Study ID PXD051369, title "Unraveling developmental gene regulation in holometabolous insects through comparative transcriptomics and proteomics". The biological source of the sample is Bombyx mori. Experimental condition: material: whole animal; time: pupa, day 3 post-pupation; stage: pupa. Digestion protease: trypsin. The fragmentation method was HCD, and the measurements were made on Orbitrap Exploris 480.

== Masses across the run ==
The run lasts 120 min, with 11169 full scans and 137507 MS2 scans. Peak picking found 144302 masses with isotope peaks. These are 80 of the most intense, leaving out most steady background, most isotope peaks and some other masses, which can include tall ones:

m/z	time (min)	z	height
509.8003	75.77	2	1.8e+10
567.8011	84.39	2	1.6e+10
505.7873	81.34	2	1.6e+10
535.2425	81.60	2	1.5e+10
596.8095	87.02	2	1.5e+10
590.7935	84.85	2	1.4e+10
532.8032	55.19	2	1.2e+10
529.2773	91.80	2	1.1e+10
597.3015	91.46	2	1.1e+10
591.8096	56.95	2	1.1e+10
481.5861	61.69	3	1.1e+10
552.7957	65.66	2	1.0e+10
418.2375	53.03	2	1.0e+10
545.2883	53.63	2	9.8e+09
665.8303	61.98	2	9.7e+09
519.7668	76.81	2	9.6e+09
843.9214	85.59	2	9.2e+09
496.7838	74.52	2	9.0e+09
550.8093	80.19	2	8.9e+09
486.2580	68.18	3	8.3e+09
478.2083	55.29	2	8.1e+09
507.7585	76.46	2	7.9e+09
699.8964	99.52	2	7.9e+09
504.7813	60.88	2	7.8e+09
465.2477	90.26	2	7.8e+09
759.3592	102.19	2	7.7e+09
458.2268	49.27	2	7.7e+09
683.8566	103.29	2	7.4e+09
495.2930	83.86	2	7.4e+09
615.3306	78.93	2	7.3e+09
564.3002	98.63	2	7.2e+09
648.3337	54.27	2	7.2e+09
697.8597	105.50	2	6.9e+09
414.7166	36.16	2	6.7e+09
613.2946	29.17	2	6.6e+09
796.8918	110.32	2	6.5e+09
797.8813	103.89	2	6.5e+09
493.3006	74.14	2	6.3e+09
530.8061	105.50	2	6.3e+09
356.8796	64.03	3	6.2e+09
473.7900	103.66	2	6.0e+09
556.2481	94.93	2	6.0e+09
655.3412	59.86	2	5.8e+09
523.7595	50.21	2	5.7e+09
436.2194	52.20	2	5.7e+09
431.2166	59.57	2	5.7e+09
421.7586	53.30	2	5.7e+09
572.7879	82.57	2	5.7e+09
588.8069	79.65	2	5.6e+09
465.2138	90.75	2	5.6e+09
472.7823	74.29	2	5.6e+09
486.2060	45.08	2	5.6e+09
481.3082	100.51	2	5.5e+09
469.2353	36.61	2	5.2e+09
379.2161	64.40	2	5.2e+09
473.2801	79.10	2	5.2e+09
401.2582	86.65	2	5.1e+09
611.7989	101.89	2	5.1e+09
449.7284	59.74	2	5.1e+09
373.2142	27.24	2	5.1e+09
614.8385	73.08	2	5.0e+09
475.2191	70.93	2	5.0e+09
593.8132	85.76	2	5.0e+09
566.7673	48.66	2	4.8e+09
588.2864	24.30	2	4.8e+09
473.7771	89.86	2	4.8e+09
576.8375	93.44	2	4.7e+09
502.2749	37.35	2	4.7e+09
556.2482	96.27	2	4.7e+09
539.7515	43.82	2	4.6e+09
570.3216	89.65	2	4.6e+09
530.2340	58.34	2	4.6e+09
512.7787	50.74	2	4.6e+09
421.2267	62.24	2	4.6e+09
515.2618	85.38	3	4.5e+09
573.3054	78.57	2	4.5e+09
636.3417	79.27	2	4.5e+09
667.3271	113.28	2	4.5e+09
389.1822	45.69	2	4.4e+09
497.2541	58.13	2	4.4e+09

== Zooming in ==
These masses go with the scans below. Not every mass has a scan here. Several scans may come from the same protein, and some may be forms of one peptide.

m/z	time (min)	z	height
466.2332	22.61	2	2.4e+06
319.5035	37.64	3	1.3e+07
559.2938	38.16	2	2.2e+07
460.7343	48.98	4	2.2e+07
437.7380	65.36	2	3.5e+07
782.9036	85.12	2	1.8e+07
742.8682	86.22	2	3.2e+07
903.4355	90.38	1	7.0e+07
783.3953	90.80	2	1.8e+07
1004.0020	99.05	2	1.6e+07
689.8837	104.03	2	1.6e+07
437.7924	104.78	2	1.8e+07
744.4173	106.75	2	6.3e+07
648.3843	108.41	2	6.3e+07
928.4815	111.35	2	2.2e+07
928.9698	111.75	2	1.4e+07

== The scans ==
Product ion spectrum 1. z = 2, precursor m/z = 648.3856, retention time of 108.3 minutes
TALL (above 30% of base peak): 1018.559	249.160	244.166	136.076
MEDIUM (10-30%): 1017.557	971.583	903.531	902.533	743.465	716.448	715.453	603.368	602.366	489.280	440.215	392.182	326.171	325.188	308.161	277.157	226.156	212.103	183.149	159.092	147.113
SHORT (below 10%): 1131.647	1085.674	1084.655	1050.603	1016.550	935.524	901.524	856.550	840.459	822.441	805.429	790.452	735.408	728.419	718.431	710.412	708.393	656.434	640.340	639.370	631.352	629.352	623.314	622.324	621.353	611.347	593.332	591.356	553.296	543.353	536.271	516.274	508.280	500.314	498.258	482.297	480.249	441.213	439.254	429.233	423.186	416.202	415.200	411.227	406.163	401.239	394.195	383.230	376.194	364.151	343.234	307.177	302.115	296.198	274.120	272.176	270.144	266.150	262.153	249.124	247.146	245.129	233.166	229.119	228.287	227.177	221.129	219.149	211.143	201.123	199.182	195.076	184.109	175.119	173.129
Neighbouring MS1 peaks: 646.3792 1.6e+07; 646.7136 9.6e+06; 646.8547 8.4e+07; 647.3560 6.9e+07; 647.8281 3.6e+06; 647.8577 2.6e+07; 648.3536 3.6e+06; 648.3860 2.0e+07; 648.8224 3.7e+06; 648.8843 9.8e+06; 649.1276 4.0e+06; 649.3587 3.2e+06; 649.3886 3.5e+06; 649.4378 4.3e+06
Peptide: NPLDLSLSLVPK
Assignment confidence: secure
Alternatives: none
Protein: Vitellogenin domain-containing protein (101743290, A0A8R2M810)
Peak annotations:
244.166 y2
971.583 y9
308.161 b3-NH3
743.465 y7
326.171 int(PLD)
147.113 y1
226.156 y2-H2O
440.215 b4
212.103 b2
325.188 b3
856.550 y8
184.109 a2
195.076 b2-NH3
307.177 b3-H2O
1084.655 y10
423.186 b4-NH3
543.353 y5
343.234 y3
591.356 y11²⁺
822.441 b8-H2O
656.434 y6
1131.647 b11-H2O
401.239 int(LSLS)
735.408 b7-H2O
553.296 b5
439.254 int(PLDL)
536.271 b5-NH3
840.459 b8
622.324 b6-H2O
639.370 p-H2O²⁺
429.233 int(LDLS)
935.524 b9-H2O
623.314 b6-NH3
640.340 b6
Apparently also in the isolation window: YLDWILLNSR [z=2] - y1 175.119, y2 262.153, b2 277.157, y3 376.194, b3 392.182, y4 489.280, y5 602.366, y7 901.524, y8 1016.550

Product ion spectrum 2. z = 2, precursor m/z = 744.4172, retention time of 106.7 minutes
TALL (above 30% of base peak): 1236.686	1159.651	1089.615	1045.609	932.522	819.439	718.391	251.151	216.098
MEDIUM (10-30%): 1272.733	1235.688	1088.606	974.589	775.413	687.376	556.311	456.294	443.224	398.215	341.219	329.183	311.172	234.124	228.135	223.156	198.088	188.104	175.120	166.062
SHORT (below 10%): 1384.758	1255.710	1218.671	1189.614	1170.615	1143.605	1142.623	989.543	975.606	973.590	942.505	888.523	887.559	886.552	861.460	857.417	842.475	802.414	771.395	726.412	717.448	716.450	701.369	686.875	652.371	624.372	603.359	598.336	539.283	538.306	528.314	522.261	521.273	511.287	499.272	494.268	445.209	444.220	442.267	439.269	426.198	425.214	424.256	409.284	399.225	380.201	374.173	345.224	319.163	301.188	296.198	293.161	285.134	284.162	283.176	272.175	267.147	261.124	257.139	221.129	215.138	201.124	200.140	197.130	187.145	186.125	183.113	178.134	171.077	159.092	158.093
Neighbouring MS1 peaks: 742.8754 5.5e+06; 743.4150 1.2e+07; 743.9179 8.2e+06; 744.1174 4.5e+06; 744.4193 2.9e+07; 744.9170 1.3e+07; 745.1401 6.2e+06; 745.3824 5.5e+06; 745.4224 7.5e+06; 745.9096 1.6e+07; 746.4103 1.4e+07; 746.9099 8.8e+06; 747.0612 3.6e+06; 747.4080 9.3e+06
Peptide: NTLNLITPFEAVR
Assignment confidence: secure
Alternatives: none
Protein: Vitellogenin domain-containing protein (101743290, A0A8R2M810)
Peak annotations:
819.439 y7
932.522 y8
1159.651 y10
718.391 y6
216.098 b2
1045.609 y9
175.120 y1
188.104 a2
228.135 int(LN)
556.311 b5
311.172 b3-H2O
198.088 b2-H2O
329.183 b3
443.224 b4
1272.733 y11
341.219 int(LNL)
426.198 b4-NH3
200.140 int(LN-CO)
345.224 y3
1142.623 y10-NH3
539.283 b5-NH3
425.214 b4-H2O
187.145 int(TL-CO)
215.138 int(TL)
701.369 y6-NH3
445.209 int(PFEA)
802.414 y7-NH3
1143.605 b10
442.267 int(TLNL)
374.173 int(PFE)
1255.710 y11-NH3
197.130 int(TL-H2O)
158.093 y1-NH3
301.188 a3
528.314 a5
652.371 b6-NH3
Apparently also in the isolation window: LHFDSGILFPALR [z=2] - b2 251.151, y4 456.294, y5 603.359, y6 716.450, y8 886.552, y9 973.590, y10 1088.606, y11 1235.688

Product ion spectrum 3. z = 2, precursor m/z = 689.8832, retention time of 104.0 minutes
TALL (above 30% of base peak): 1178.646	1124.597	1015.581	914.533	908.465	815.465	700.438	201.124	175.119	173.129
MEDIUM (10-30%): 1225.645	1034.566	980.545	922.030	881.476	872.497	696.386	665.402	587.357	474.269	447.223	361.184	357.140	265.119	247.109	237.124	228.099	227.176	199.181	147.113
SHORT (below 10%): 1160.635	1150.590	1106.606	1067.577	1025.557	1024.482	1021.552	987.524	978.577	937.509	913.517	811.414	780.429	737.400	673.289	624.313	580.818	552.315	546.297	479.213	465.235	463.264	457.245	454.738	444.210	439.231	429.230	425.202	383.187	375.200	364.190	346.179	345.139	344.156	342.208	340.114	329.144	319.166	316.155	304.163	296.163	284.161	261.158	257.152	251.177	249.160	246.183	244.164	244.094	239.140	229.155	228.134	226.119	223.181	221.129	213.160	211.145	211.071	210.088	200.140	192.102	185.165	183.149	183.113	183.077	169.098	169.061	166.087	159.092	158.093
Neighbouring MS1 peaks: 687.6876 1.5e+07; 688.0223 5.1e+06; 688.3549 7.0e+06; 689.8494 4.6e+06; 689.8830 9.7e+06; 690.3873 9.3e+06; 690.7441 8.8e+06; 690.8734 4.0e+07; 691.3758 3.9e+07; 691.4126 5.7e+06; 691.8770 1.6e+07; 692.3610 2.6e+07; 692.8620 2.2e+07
Peptide: SLYTVDIILGER
Assignment confidence: secure
Alternatives: none
Protein: Vitellogenin domain-containing protein (101743290, A0A8R2M810)
Peak annotations:
173.129 a2
815.465 y7
1015.581 y9
914.533 y8
201.124 b2
1178.646 y10
700.438 y6
175.119 y1
587.357 y5
199.181 int(II-CO)
361.184 y3
265.119 int(YT)
474.269 y4
247.109 int(YT-H2O)
227.176 int(II)
237.124 int(YT-CO)
447.223 b4-H2O
364.190 b3
1160.635 y10-H2O
346.179 b3-H2O
465.235 b4
479.213 int(YTVD)
158.093 y1-NH3
457.245 y4-NH3
183.113 b2-H2O
546.297 b5-H2O
342.208 y6-NH3²⁺
344.156 y3-NH3
304.163 y2
580.818 y10-H2O²⁺

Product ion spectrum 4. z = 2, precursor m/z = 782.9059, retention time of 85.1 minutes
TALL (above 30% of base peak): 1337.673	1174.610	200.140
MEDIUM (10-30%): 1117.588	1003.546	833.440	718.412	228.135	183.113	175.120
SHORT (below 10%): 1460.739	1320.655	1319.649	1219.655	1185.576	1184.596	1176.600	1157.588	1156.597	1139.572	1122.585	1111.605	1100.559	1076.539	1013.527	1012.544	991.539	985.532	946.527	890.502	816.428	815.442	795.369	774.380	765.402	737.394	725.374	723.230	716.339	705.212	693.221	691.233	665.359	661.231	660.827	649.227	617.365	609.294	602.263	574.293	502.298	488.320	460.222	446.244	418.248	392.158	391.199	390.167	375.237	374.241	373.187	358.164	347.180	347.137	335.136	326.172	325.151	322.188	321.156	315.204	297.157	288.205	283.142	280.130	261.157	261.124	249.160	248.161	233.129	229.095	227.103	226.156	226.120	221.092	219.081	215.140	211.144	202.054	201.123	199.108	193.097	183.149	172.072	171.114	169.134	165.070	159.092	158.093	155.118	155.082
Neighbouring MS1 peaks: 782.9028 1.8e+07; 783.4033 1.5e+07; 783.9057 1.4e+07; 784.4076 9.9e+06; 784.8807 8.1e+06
Peptide: NIYGNGLDTELSIR
Assignment confidence: secure
Alternatives: none
Protein: Vitellogenin domain-containing protein (101743290, A0A8R2M810)
Peak annotations:
200.140 a2
1337.673 y12
1174.610 y11
228.135 b2
833.440 y7
718.412 y6
1003.546 y9
175.120 y1
1117.588 y10
183.113 int(LS-H2O)
375.237 y3
1320.655 y12-NH3
488.320 y4
946.527 y8
1157.588 y11-NH3
391.199 b3
617.365 y5
221.092 int(YG)
335.136 int(YGN)
193.097 int(YG-CO)
1100.559 y10-NH3
288.205 y2
602.263 b6-NH3
1156.597 y11-H2O
201.123 int(LS)
392.158 int(YGNG)
985.532 y9-H2O
158.093 y1-NH3
373.187 b3-H2O
660.827 y12-NH3²⁺
229.095 int(GNG)
171.114 int(GL)
172.072 int(GN)
Apparently also in the isolation window: AM[Oxidation]QPMTGFAIQLNK [z=2] - b2 219.081, y2 261.157, b3 347.137, y3 374.241, y4 502.298, y11 1219.655

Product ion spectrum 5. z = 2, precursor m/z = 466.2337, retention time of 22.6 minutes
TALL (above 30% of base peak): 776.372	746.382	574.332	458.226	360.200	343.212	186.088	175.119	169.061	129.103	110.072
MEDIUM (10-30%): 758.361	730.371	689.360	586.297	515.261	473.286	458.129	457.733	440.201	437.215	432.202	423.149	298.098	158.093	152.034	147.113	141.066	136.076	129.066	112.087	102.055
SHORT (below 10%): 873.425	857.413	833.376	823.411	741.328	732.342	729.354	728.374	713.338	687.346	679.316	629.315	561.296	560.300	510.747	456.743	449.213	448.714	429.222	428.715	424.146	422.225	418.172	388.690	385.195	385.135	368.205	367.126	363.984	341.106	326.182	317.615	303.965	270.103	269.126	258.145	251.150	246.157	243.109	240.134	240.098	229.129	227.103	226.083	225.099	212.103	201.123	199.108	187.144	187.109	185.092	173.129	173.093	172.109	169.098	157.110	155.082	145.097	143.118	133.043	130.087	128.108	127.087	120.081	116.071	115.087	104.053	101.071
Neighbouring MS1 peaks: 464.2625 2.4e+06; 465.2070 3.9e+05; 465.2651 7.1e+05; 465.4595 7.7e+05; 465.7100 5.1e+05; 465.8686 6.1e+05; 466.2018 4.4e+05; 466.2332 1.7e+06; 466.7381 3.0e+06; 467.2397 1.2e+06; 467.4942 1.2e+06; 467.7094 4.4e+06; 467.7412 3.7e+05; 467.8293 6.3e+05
Peptide: GQGDTINAR
Assignment confidence: secure
Alternatives: none
Protein: Vitellogenin domain-containing protein (101743290, A0A8R2M810)
Peak annotations:
746.382 y7
175.119 y1
574.332 y5
186.088 b2
169.061 b2-NH3
360.200 y3
473.286 y4
689.360 y6
158.093 a2
112.087 immonium R-NH3
246.157 y2
157.110 y1-H2O
728.374 y7-H2O
101.071 immonium Q
226.083 b3-NH3
428.715 y8-H2O²⁺
857.413 y8-NH3
229.129 y2-NH3
225.099 b3-H2O
243.109 b3
729.354 y7-NH3
Apparently also in the isolation window: RPNFNER [z=2] - b3 368.205, b5 629.315, y5 679.316, b6 758.361, y6 776.372

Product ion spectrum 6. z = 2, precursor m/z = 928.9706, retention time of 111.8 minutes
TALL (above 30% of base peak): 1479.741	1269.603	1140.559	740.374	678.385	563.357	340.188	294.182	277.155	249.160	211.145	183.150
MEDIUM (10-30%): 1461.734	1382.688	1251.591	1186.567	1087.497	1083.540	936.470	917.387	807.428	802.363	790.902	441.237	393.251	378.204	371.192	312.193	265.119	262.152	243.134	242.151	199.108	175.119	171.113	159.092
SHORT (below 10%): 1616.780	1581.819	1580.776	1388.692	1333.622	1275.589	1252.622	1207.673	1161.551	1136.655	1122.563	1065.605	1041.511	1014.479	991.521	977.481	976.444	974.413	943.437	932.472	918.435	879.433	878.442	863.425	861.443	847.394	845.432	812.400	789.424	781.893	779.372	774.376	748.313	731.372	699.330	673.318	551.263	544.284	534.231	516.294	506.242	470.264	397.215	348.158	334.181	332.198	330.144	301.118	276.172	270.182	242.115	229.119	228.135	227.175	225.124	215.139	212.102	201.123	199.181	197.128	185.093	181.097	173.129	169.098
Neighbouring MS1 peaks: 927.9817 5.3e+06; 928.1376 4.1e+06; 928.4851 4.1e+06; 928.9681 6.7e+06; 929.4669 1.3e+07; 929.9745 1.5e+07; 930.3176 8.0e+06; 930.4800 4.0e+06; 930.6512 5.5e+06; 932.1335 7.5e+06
Peptide: LYTPLEGFEEN[Deamidated]GLVFK
Assignment confidence: secure
Alternatives: none
Protein: Vitellogenin domain-containing protein (101743290, A0A8R2M810)
Peak annotations:
249.160 a2
277.155 b2
1140.559 y10
183.150 int(PL-CO)
1269.603 y11
294.182 y2
1479.741 y13
740.374 y13²⁺
563.357 y5
211.145 int(PL)
678.385 y6
340.188 int(PLE)
936.470 y8
1382.688 y12
807.428 y7
378.204 b3
1083.540 y9
265.119 int(YT)
1251.591 y11-H2O
393.251 y3
171.113 int(GL)
199.108 int(TP)
312.193 int(TPL)
790.902 y14²⁺
1461.734 y13-H2O
441.237 int(TPLE)
243.134 int(LE)
1580.776 y14
215.139 int(LE-CO)
181.097 int(TP-H2O)
673.318 int(PLEGFE)
781.893 y14-H2O²⁺
1161.551 b10-H2O
276.172 y2-H2O
731.372 y13-H2O²⁺
789.424 y7-H2O
225.124 int(LE-H2O)
863.425 y15-H2O²⁺
270.182 int(GLV)

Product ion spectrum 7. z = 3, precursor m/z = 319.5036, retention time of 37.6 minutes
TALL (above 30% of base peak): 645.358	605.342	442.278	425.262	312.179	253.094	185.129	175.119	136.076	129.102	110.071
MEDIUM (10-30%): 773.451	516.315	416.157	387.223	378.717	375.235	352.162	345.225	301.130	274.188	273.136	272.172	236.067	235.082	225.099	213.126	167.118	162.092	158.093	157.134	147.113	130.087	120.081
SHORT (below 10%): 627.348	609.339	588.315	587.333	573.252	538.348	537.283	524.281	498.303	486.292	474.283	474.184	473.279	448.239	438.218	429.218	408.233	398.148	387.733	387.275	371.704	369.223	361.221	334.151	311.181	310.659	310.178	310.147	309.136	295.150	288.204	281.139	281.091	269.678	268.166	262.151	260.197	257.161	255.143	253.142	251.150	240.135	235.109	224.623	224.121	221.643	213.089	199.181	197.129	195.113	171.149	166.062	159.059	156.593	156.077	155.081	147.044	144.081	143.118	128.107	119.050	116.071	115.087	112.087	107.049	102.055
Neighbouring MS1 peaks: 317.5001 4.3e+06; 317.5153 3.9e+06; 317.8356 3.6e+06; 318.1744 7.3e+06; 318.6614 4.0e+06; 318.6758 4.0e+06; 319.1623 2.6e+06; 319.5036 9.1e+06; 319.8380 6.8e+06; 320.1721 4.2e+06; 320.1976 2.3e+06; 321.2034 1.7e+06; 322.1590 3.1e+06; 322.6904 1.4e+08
Peptide: VDHYPGLR
Assignment confidence: secure
Alternatives: none
Protein: Vitellogenin domain-containing protein (101743290, A0A8R2M810)
Peak annotations:
175.119 y1
136.076 immonium Y
442.278 y4
110.071 immonium H
605.342 y5
345.225 y3
352.162 b3
416.157 int(DHY)
158.093 y1-NH3
288.204 y2
221.643 y4²⁺
429.218 y7²⁺
112.087 immonium R-NH3
371.704 y6²⁺
334.151 b3-H2O
588.315 y5-NH3
268.166 int(PGL)

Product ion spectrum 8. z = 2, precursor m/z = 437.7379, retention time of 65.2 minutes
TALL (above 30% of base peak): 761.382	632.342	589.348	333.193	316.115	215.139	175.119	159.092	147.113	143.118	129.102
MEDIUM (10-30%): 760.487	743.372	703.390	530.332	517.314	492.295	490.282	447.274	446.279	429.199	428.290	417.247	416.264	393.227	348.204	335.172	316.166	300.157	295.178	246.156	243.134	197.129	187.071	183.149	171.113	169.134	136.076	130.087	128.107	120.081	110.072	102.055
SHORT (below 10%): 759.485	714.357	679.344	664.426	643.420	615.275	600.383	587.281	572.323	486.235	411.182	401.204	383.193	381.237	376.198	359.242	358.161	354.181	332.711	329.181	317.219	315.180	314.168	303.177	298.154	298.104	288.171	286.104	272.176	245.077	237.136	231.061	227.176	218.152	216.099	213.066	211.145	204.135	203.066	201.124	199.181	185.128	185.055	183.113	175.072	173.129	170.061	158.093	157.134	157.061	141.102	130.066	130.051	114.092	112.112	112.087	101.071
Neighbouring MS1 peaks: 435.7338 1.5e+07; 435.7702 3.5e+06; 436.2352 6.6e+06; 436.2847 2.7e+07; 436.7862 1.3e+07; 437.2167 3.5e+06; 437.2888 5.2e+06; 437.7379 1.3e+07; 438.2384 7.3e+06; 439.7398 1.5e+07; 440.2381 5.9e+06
Peptide: LEDALWK
Assignment confidence: secure
Alternatives: none
Protein: Vitellogenin domain-containing protein (101743290, A0A8R2M810)
Peak annotations:
215.139 a2
333.193 y2
761.382 y6
632.342 y5
159.092 immonium W
147.113 y1
129.102 y1-H2O
316.115 int(EDA)
130.087 y1-NH3
243.134 b2
517.314 y4
300.157 int(DAL)
102.055 immonium E
429.199 b4
446.279 y3
743.372 y6-H2O
316.166 y2-NH3
401.204 a4
486.235 int(DALW)
358.161 b3
315.180 y2-H2O
298.104 int(EDA-H2O)

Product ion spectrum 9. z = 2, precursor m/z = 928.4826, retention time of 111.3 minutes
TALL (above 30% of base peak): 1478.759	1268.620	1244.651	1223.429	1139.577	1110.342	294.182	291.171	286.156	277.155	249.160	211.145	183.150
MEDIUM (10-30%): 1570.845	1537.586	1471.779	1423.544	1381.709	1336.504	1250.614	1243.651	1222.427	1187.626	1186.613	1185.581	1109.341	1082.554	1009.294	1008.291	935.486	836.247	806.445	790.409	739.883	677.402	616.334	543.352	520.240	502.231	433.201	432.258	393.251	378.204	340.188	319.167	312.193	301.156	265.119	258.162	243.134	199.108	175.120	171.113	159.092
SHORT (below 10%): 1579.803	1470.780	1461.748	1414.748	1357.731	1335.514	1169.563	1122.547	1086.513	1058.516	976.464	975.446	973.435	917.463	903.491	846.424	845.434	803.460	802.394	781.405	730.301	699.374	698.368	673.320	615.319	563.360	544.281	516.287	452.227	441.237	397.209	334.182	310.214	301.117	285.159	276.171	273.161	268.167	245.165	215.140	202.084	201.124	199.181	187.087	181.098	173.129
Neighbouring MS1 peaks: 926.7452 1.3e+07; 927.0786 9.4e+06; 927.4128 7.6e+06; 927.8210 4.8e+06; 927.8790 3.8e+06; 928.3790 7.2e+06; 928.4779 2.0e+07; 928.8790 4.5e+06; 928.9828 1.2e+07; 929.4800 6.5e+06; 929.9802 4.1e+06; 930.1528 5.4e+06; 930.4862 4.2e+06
Relative to scan 6, the neutral mass is about 0.98 Da lighter. The peaks in common include that scan's b2, b3, y2, y3 and y5. Shifted by that mass: scan 6's y6 to 677.402, y7 to 806.445, y8 to 935.486, y9 to 1082.554, y10 to 1139.577.
Peptide: LYTPLEGFEENGLVFK
Assignment confidence: secure
Alternatives: none
Protein: Vitellogenin domain-containing protein (101743290, A0A8R2M810)
Peak annotations:
249.160 a2
277.155 b2
1139.577 y10
1268.620 y11
294.182 y2
1478.759 y13
340.188 int(PLE)
739.883 y13²⁺
935.486 y8
1381.709 y12
378.204 b3
393.251 y3
806.445 y7
677.402 y6
1082.554 y9
312.193 int(TPL)
1250.614 y11-H2O
790.409 y14²⁺
563.360 y5
441.237 int(TPLE)
1579.803 y14
781.405 y14-H2O²⁺
699.374 b6-H2O
673.320 int(PLEGFE)
397.209 int(PLEG)
544.281 int(PLEGF)
276.171 y2-H2O
301.117 int(ENG)
1122.547 y10-NH3
285.159 int(NGL)

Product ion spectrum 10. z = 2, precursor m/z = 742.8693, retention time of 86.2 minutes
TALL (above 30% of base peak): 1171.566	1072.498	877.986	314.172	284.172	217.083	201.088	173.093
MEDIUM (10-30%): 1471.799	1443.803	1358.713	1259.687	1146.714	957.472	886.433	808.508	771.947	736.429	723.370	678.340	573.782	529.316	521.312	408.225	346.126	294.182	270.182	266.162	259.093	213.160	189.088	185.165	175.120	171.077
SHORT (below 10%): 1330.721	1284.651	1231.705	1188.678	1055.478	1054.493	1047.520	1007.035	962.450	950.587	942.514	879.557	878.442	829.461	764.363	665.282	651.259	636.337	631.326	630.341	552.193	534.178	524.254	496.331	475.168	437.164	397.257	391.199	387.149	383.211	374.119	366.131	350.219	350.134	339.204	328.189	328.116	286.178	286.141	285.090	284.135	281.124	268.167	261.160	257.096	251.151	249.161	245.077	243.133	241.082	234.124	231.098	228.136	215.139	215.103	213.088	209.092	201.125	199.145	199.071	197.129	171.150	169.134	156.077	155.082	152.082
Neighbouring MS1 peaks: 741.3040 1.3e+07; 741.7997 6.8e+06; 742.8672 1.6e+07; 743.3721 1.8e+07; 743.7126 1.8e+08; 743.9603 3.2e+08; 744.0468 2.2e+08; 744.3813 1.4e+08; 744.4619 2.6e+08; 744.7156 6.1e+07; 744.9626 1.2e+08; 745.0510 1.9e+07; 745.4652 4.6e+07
Peptide: AEIVDAYSDINFK
Assignment confidence: secure
Alternatives: none
Protein: Vitellogenin domain-containing protein (101743290, A0A8R2M810)
Peak annotations:
201.088 b2
1072.498 y9
314.172 b3
173.093 a2
1171.566 y10
408.225 y3
886.433 y7
723.370 y6
957.472 y8
521.312 y4
294.182 y2
636.337 y5
328.189 int(IVD)
391.199 y3-NH3
366.131 int(YSD)
1284.651 y11
286.178 a3
350.134 int(DAY)
286.141 int(VDA)
1055.478 y9-NH3
1054.493 y9-H2O

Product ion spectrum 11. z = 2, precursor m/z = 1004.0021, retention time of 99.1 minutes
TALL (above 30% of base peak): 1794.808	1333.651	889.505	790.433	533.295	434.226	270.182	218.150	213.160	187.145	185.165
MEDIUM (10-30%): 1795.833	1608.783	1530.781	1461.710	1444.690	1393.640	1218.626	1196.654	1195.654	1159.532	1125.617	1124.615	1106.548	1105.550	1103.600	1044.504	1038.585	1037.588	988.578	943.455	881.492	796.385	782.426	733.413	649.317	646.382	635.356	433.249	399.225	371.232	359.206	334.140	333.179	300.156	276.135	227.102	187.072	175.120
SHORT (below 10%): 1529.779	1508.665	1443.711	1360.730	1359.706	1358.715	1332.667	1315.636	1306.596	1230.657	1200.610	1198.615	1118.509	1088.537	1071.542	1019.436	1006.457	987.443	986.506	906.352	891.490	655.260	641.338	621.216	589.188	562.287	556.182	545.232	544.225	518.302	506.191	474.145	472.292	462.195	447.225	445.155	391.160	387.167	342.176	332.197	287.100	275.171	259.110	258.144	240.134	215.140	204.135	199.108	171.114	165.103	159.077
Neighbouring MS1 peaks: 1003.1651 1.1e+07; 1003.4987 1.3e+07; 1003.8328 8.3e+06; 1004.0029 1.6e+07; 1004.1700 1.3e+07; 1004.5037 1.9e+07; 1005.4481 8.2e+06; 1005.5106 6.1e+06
Peptide: VIGEFQDDDVVGSIVTDAK
Assignment confidence: secure
Alternatives: none
Protein: Vitellogenin domain-containing protein (101743290, A0A8R2M810)
Peak annotations:
790.433 y8
185.165 a2
889.505 y9
1333.651 y13
434.226 y4
213.160 b2
533.295 y5
218.150 y2
270.182 b3
1608.783 y15
1218.626 y12
276.135 int(FQ)
399.225 b4
988.578 y10
1461.710 y14
334.140 int(GEF)
1103.600 y11
1444.690 y14-NH3
333.179 y3
300.156 int(IGE)
187.072 int(GE)
796.385 y15-NH3²⁺
646.382 y6
371.232 a4
733.413 y7
447.225 int(IGEF)
1019.436 b9
171.114 int(IG)
391.160 int(FQD)
1118.509 b10
1443.711 y14-H2O
445.155 int(DDDV)
258.144 int(GSI)
474.145 int(QDDD)
240.134 int(GSI-H2O)
1315.636 y13-H2O
1200.610 y12-H2O
506.191 int(FQDD)
159.077 int(GE-CO)

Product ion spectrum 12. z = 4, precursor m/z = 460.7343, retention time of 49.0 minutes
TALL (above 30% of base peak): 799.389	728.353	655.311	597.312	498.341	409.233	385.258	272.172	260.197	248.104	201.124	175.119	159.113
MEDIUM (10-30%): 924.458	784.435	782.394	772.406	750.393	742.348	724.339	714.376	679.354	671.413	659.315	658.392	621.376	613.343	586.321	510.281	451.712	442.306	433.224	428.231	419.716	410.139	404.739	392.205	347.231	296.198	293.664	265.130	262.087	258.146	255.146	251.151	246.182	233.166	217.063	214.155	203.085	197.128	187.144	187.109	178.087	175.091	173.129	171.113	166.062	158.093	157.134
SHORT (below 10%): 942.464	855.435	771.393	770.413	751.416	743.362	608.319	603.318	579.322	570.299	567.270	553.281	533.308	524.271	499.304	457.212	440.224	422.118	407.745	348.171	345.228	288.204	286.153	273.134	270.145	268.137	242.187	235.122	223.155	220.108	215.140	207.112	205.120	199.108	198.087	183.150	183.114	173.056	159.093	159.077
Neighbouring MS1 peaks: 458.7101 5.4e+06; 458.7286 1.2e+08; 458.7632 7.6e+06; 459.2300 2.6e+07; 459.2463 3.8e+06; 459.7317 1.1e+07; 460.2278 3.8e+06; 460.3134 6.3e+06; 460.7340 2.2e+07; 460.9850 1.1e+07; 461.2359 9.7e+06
Peptide: GDQRPTSLSVAMSTPHR
Assignment confidence: secure
Alternatives: none
Protein: Vitellogenin domain-containing protein (101743290, A0A8R2M810)
Peak annotations:
175.119 y1
597.312 y5
655.311 b6
799.389 y7
409.233 y3
728.353 y6
742.348 b7
258.146 int(SVA)
724.339 b7-H2O
510.281 y4
158.093 y1-NH3
924.458 b9-H2O
392.205 y3-NH3
205.120 y3²⁺
220.108 b4-H2O²⁺
173.056 b2
770.413 y14²⁺
457.212 b4
942.464 b9
855.435 b8

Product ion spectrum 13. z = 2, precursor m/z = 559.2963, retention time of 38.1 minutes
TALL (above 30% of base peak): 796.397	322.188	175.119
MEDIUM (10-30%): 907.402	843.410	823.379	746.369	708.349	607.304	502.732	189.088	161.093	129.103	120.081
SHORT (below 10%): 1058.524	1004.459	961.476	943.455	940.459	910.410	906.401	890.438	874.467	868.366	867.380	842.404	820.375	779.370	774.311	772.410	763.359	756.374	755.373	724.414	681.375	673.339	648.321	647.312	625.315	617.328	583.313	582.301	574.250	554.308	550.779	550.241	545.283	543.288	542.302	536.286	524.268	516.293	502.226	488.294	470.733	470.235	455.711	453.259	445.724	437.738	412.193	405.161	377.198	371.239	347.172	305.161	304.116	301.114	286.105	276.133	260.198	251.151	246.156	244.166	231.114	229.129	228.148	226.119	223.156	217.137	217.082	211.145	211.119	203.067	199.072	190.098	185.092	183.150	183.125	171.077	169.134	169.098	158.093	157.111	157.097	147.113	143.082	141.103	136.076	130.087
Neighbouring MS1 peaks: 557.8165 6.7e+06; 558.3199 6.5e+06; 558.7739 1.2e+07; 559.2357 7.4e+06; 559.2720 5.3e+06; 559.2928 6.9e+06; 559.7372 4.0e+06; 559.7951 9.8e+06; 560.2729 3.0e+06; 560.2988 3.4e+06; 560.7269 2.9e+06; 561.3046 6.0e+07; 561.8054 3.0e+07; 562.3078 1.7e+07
Peptide: RAPQEVDFR
Assignment confidence: probable
Alternatives: none
Protein: Vitellogenin domain-containing protein (101743290, A0A8R2M810)
Peak annotations:
322.188 y2
796.397 b7
175.119 y1
120.081 immonium F
779.370 b7-NH3
890.438 y7
550.779 p-NH3²⁺
158.093 y1-NH3
582.301 b5
305.161 y2-NH3
961.476 y8
211.119 b2-NH3
228.148 b2
445.724 y7²⁺
681.375 b6
536.286 y4
647.312 y5-H2O
453.259 b4
554.308 a5

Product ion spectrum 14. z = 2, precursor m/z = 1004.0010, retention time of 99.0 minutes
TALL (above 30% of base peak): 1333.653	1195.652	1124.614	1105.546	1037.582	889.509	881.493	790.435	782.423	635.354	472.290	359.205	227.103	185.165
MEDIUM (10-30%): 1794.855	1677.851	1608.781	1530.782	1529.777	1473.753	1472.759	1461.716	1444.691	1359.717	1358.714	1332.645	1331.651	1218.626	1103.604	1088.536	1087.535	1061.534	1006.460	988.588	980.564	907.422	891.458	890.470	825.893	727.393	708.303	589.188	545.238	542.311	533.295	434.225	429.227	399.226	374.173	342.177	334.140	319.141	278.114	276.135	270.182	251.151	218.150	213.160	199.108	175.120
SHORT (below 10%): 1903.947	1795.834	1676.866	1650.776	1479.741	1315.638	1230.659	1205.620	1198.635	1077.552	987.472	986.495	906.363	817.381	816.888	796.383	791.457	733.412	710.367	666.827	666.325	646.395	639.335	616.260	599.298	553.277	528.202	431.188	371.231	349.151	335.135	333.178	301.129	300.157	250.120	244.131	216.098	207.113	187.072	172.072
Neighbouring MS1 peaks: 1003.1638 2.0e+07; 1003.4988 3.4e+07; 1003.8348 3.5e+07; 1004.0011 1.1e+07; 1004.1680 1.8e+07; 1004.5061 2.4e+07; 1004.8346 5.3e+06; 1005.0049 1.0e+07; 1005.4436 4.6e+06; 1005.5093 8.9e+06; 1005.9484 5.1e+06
The same precursor as scan 11 and at about the same time. Recurring here: that scan's y7, y8, y9, y11, y12, y13, y14 and y15.
Peptide: VIGEFQDDDVVGSIVTDAK
Assignment confidence: secure
Alternatives: none
Protein: Vitellogenin domain-containing protein (101743290, A0A8R2M810)
Peak annotations:
185.165 a2
790.435 y8
1333.653 y13
889.509 y9
434.225 y4
213.160 b2
533.295 y5
218.150 y2
1218.626 y12
1461.716 y14
1608.781 y15
270.182 b3
1794.855 y17
1103.604 y11
1444.691 y14-NH3
334.140 int(GEF)
399.226 b4
244.131 int(VGS)
300.157 int(IGE)
333.178 y3
733.412 y7
796.383 y15-NH3²⁺
371.231 a4
1315.638 y13-H2O

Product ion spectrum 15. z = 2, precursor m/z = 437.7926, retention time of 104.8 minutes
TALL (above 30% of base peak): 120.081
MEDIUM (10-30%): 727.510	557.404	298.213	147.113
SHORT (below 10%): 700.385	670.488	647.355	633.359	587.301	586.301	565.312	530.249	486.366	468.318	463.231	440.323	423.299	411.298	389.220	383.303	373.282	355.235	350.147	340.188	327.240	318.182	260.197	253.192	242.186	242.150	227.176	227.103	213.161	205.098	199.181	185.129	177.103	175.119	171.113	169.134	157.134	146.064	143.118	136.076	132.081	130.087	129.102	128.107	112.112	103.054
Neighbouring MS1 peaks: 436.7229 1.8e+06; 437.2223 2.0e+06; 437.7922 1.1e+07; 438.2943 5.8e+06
Peptide: FGIAILLK
Assignment confidence: secure
Alternatives: none
Protein: Vitellogenin domain-containing protein (101743290, A0A8R2M810)
Peak annotations:
120.081 immonium F
727.510 y7
557.404 y5
298.213 int(IAI)
147.113 y1
355.235 int(GIAI)
260.197 y2
205.098 b2
373.282 y3
177.103 a2
242.150 int(GIA)
185.129 int(IA)
129.102 y1-H2O
486.366 y4
670.488 y6
130.087 y1-NH3
411.298 int(IAIL)
157.134 int(IA-CO)
227.176 int(IL)
199.181 int(IL-CO)
318.182 b3
143.118 int(GI-CO)
389.220 b4
171.113 int(GI)
242.186 y2-H2O

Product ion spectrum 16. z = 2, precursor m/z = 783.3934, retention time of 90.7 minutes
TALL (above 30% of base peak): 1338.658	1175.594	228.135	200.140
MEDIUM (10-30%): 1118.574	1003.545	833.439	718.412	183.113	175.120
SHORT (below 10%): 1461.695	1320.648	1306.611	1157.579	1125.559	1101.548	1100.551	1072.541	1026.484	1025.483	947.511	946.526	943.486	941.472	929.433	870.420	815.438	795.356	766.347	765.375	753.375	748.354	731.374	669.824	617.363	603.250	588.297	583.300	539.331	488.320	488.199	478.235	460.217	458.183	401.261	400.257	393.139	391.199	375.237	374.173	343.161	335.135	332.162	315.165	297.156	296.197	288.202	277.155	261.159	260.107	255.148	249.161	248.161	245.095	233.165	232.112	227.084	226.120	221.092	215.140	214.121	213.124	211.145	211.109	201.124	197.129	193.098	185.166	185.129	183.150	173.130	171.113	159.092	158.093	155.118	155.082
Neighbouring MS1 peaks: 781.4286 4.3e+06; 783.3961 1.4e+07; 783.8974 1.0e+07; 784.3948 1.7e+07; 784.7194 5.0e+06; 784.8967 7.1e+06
Relative to scan 4, this peptide measures about 0.98 Da heavier. Recurring here: that scan's y2, y3, y4, y5, y6, y7, y8 and y9. Shifted by that mass: that scan's y10 to 1118.574, y11 to 1175.594, y12 to 1338.658.
Peptide: NIYGN[Deamidated]GLDTELSIR
Assignment confidence: secure
Alternatives: none
Protein: Vitellogenin domain-containing protein (101743290, A0A8R2M810)
Peak annotations:
200.140 a2
1175.594 y11
1338.658 y12
228.135 b2
1003.545 y9
1118.574 y10
718.412 y6
833.439 y7
175.120 y1
183.113 int(LS-H2O)
488.320 y4
946.526 y8
391.199 b3
375.237 y3
617.363 y5
1157.579 y11-H2O
1320.648 y12-H2O
221.092 int(YG)
288.202 y2
1101.548 y10-NH3
249.161 int(IY-CO)
201.124 int(LS)
193.098 int(YG-CO)
588.297 y11²⁺
393.139 int(YGN[Deamidated]G)
211.109 b2-NH3
277.155 int(IY)
374.173 b3-NH3
158.093 y1-NH3
173.130 int(LS-CO)
343.161 int(GN[Deamidated]GL)
171.113 int(GL)

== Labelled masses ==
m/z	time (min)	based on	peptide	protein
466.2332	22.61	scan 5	GQGDTINAR	Vitellogenin domain-containing protein (A0A8R2M810)
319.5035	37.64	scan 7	VDHYPGLR	Vitellogenin domain-containing protein (A0A8R2M810)
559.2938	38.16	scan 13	RAPQEVDFR	Vitellogenin domain-containing protein (A0A8R2M810)
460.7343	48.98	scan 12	GDQRPTSLSVAMSTPHR	Vitellogenin domain-containing protein (A0A8R2M810)
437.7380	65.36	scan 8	LEDALWK	Vitellogenin domain-containing protein (A0A8R2M810)
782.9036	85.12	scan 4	NIYGNGLDTELSIR	Vitellogenin domain-containing protein (A0A8R2M810)
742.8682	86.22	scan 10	AEIVDAYSDINFK	Vitellogenin domain-containing protein (A0A8R2M810)
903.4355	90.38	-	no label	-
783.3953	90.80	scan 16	NIYGN[Deamidated]GLDTELSIR	Vitellogenin domain-containing protein (A0A8R2M810)
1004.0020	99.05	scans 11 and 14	VIGEFQDDDVVGSIVTDAK	Vitellogenin domain-containing protein (A0A8R2M810)
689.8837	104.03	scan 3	SLYTVDIILGER	Vitellogenin domain-containing protein (A0A8R2M810)
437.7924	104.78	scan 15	FGIAILLK	Vitellogenin domain-containing protein (A0A8R2M810)
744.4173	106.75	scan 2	NTLNLITPFEAVR	Vitellogenin domain-containing protein (A0A8R2M810)
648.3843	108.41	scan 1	NPLDLSLSLVPK	Vitellogenin domain-containing protein (A0A8R2M810)
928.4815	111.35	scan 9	LYTPLEGFEENGLVFK	Vitellogenin domain-containing protein (A0A8R2M810)
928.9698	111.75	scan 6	LYTPLEGFEEN[Deamidated]GLVFK	Vitellogenin domain-containing protein (A0A8R2M810)

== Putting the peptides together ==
- Scans 1, 2, 3, 4, 5, 6, 7, 8, 9, 10, 11, 12, 13, 14, 15 and 16: 13 peptides of Vitellogenin domain-containing protein (101743290, A0A8R2M810). These scans cover residues 1828-1836, 1864-1893, 1899-1906, 1999-2011, 2015-2026, 2087-2093, 2225-2241, 2248-2266, 2278-2298, 2326-2338 and 2355-2362 of its 4169 residues.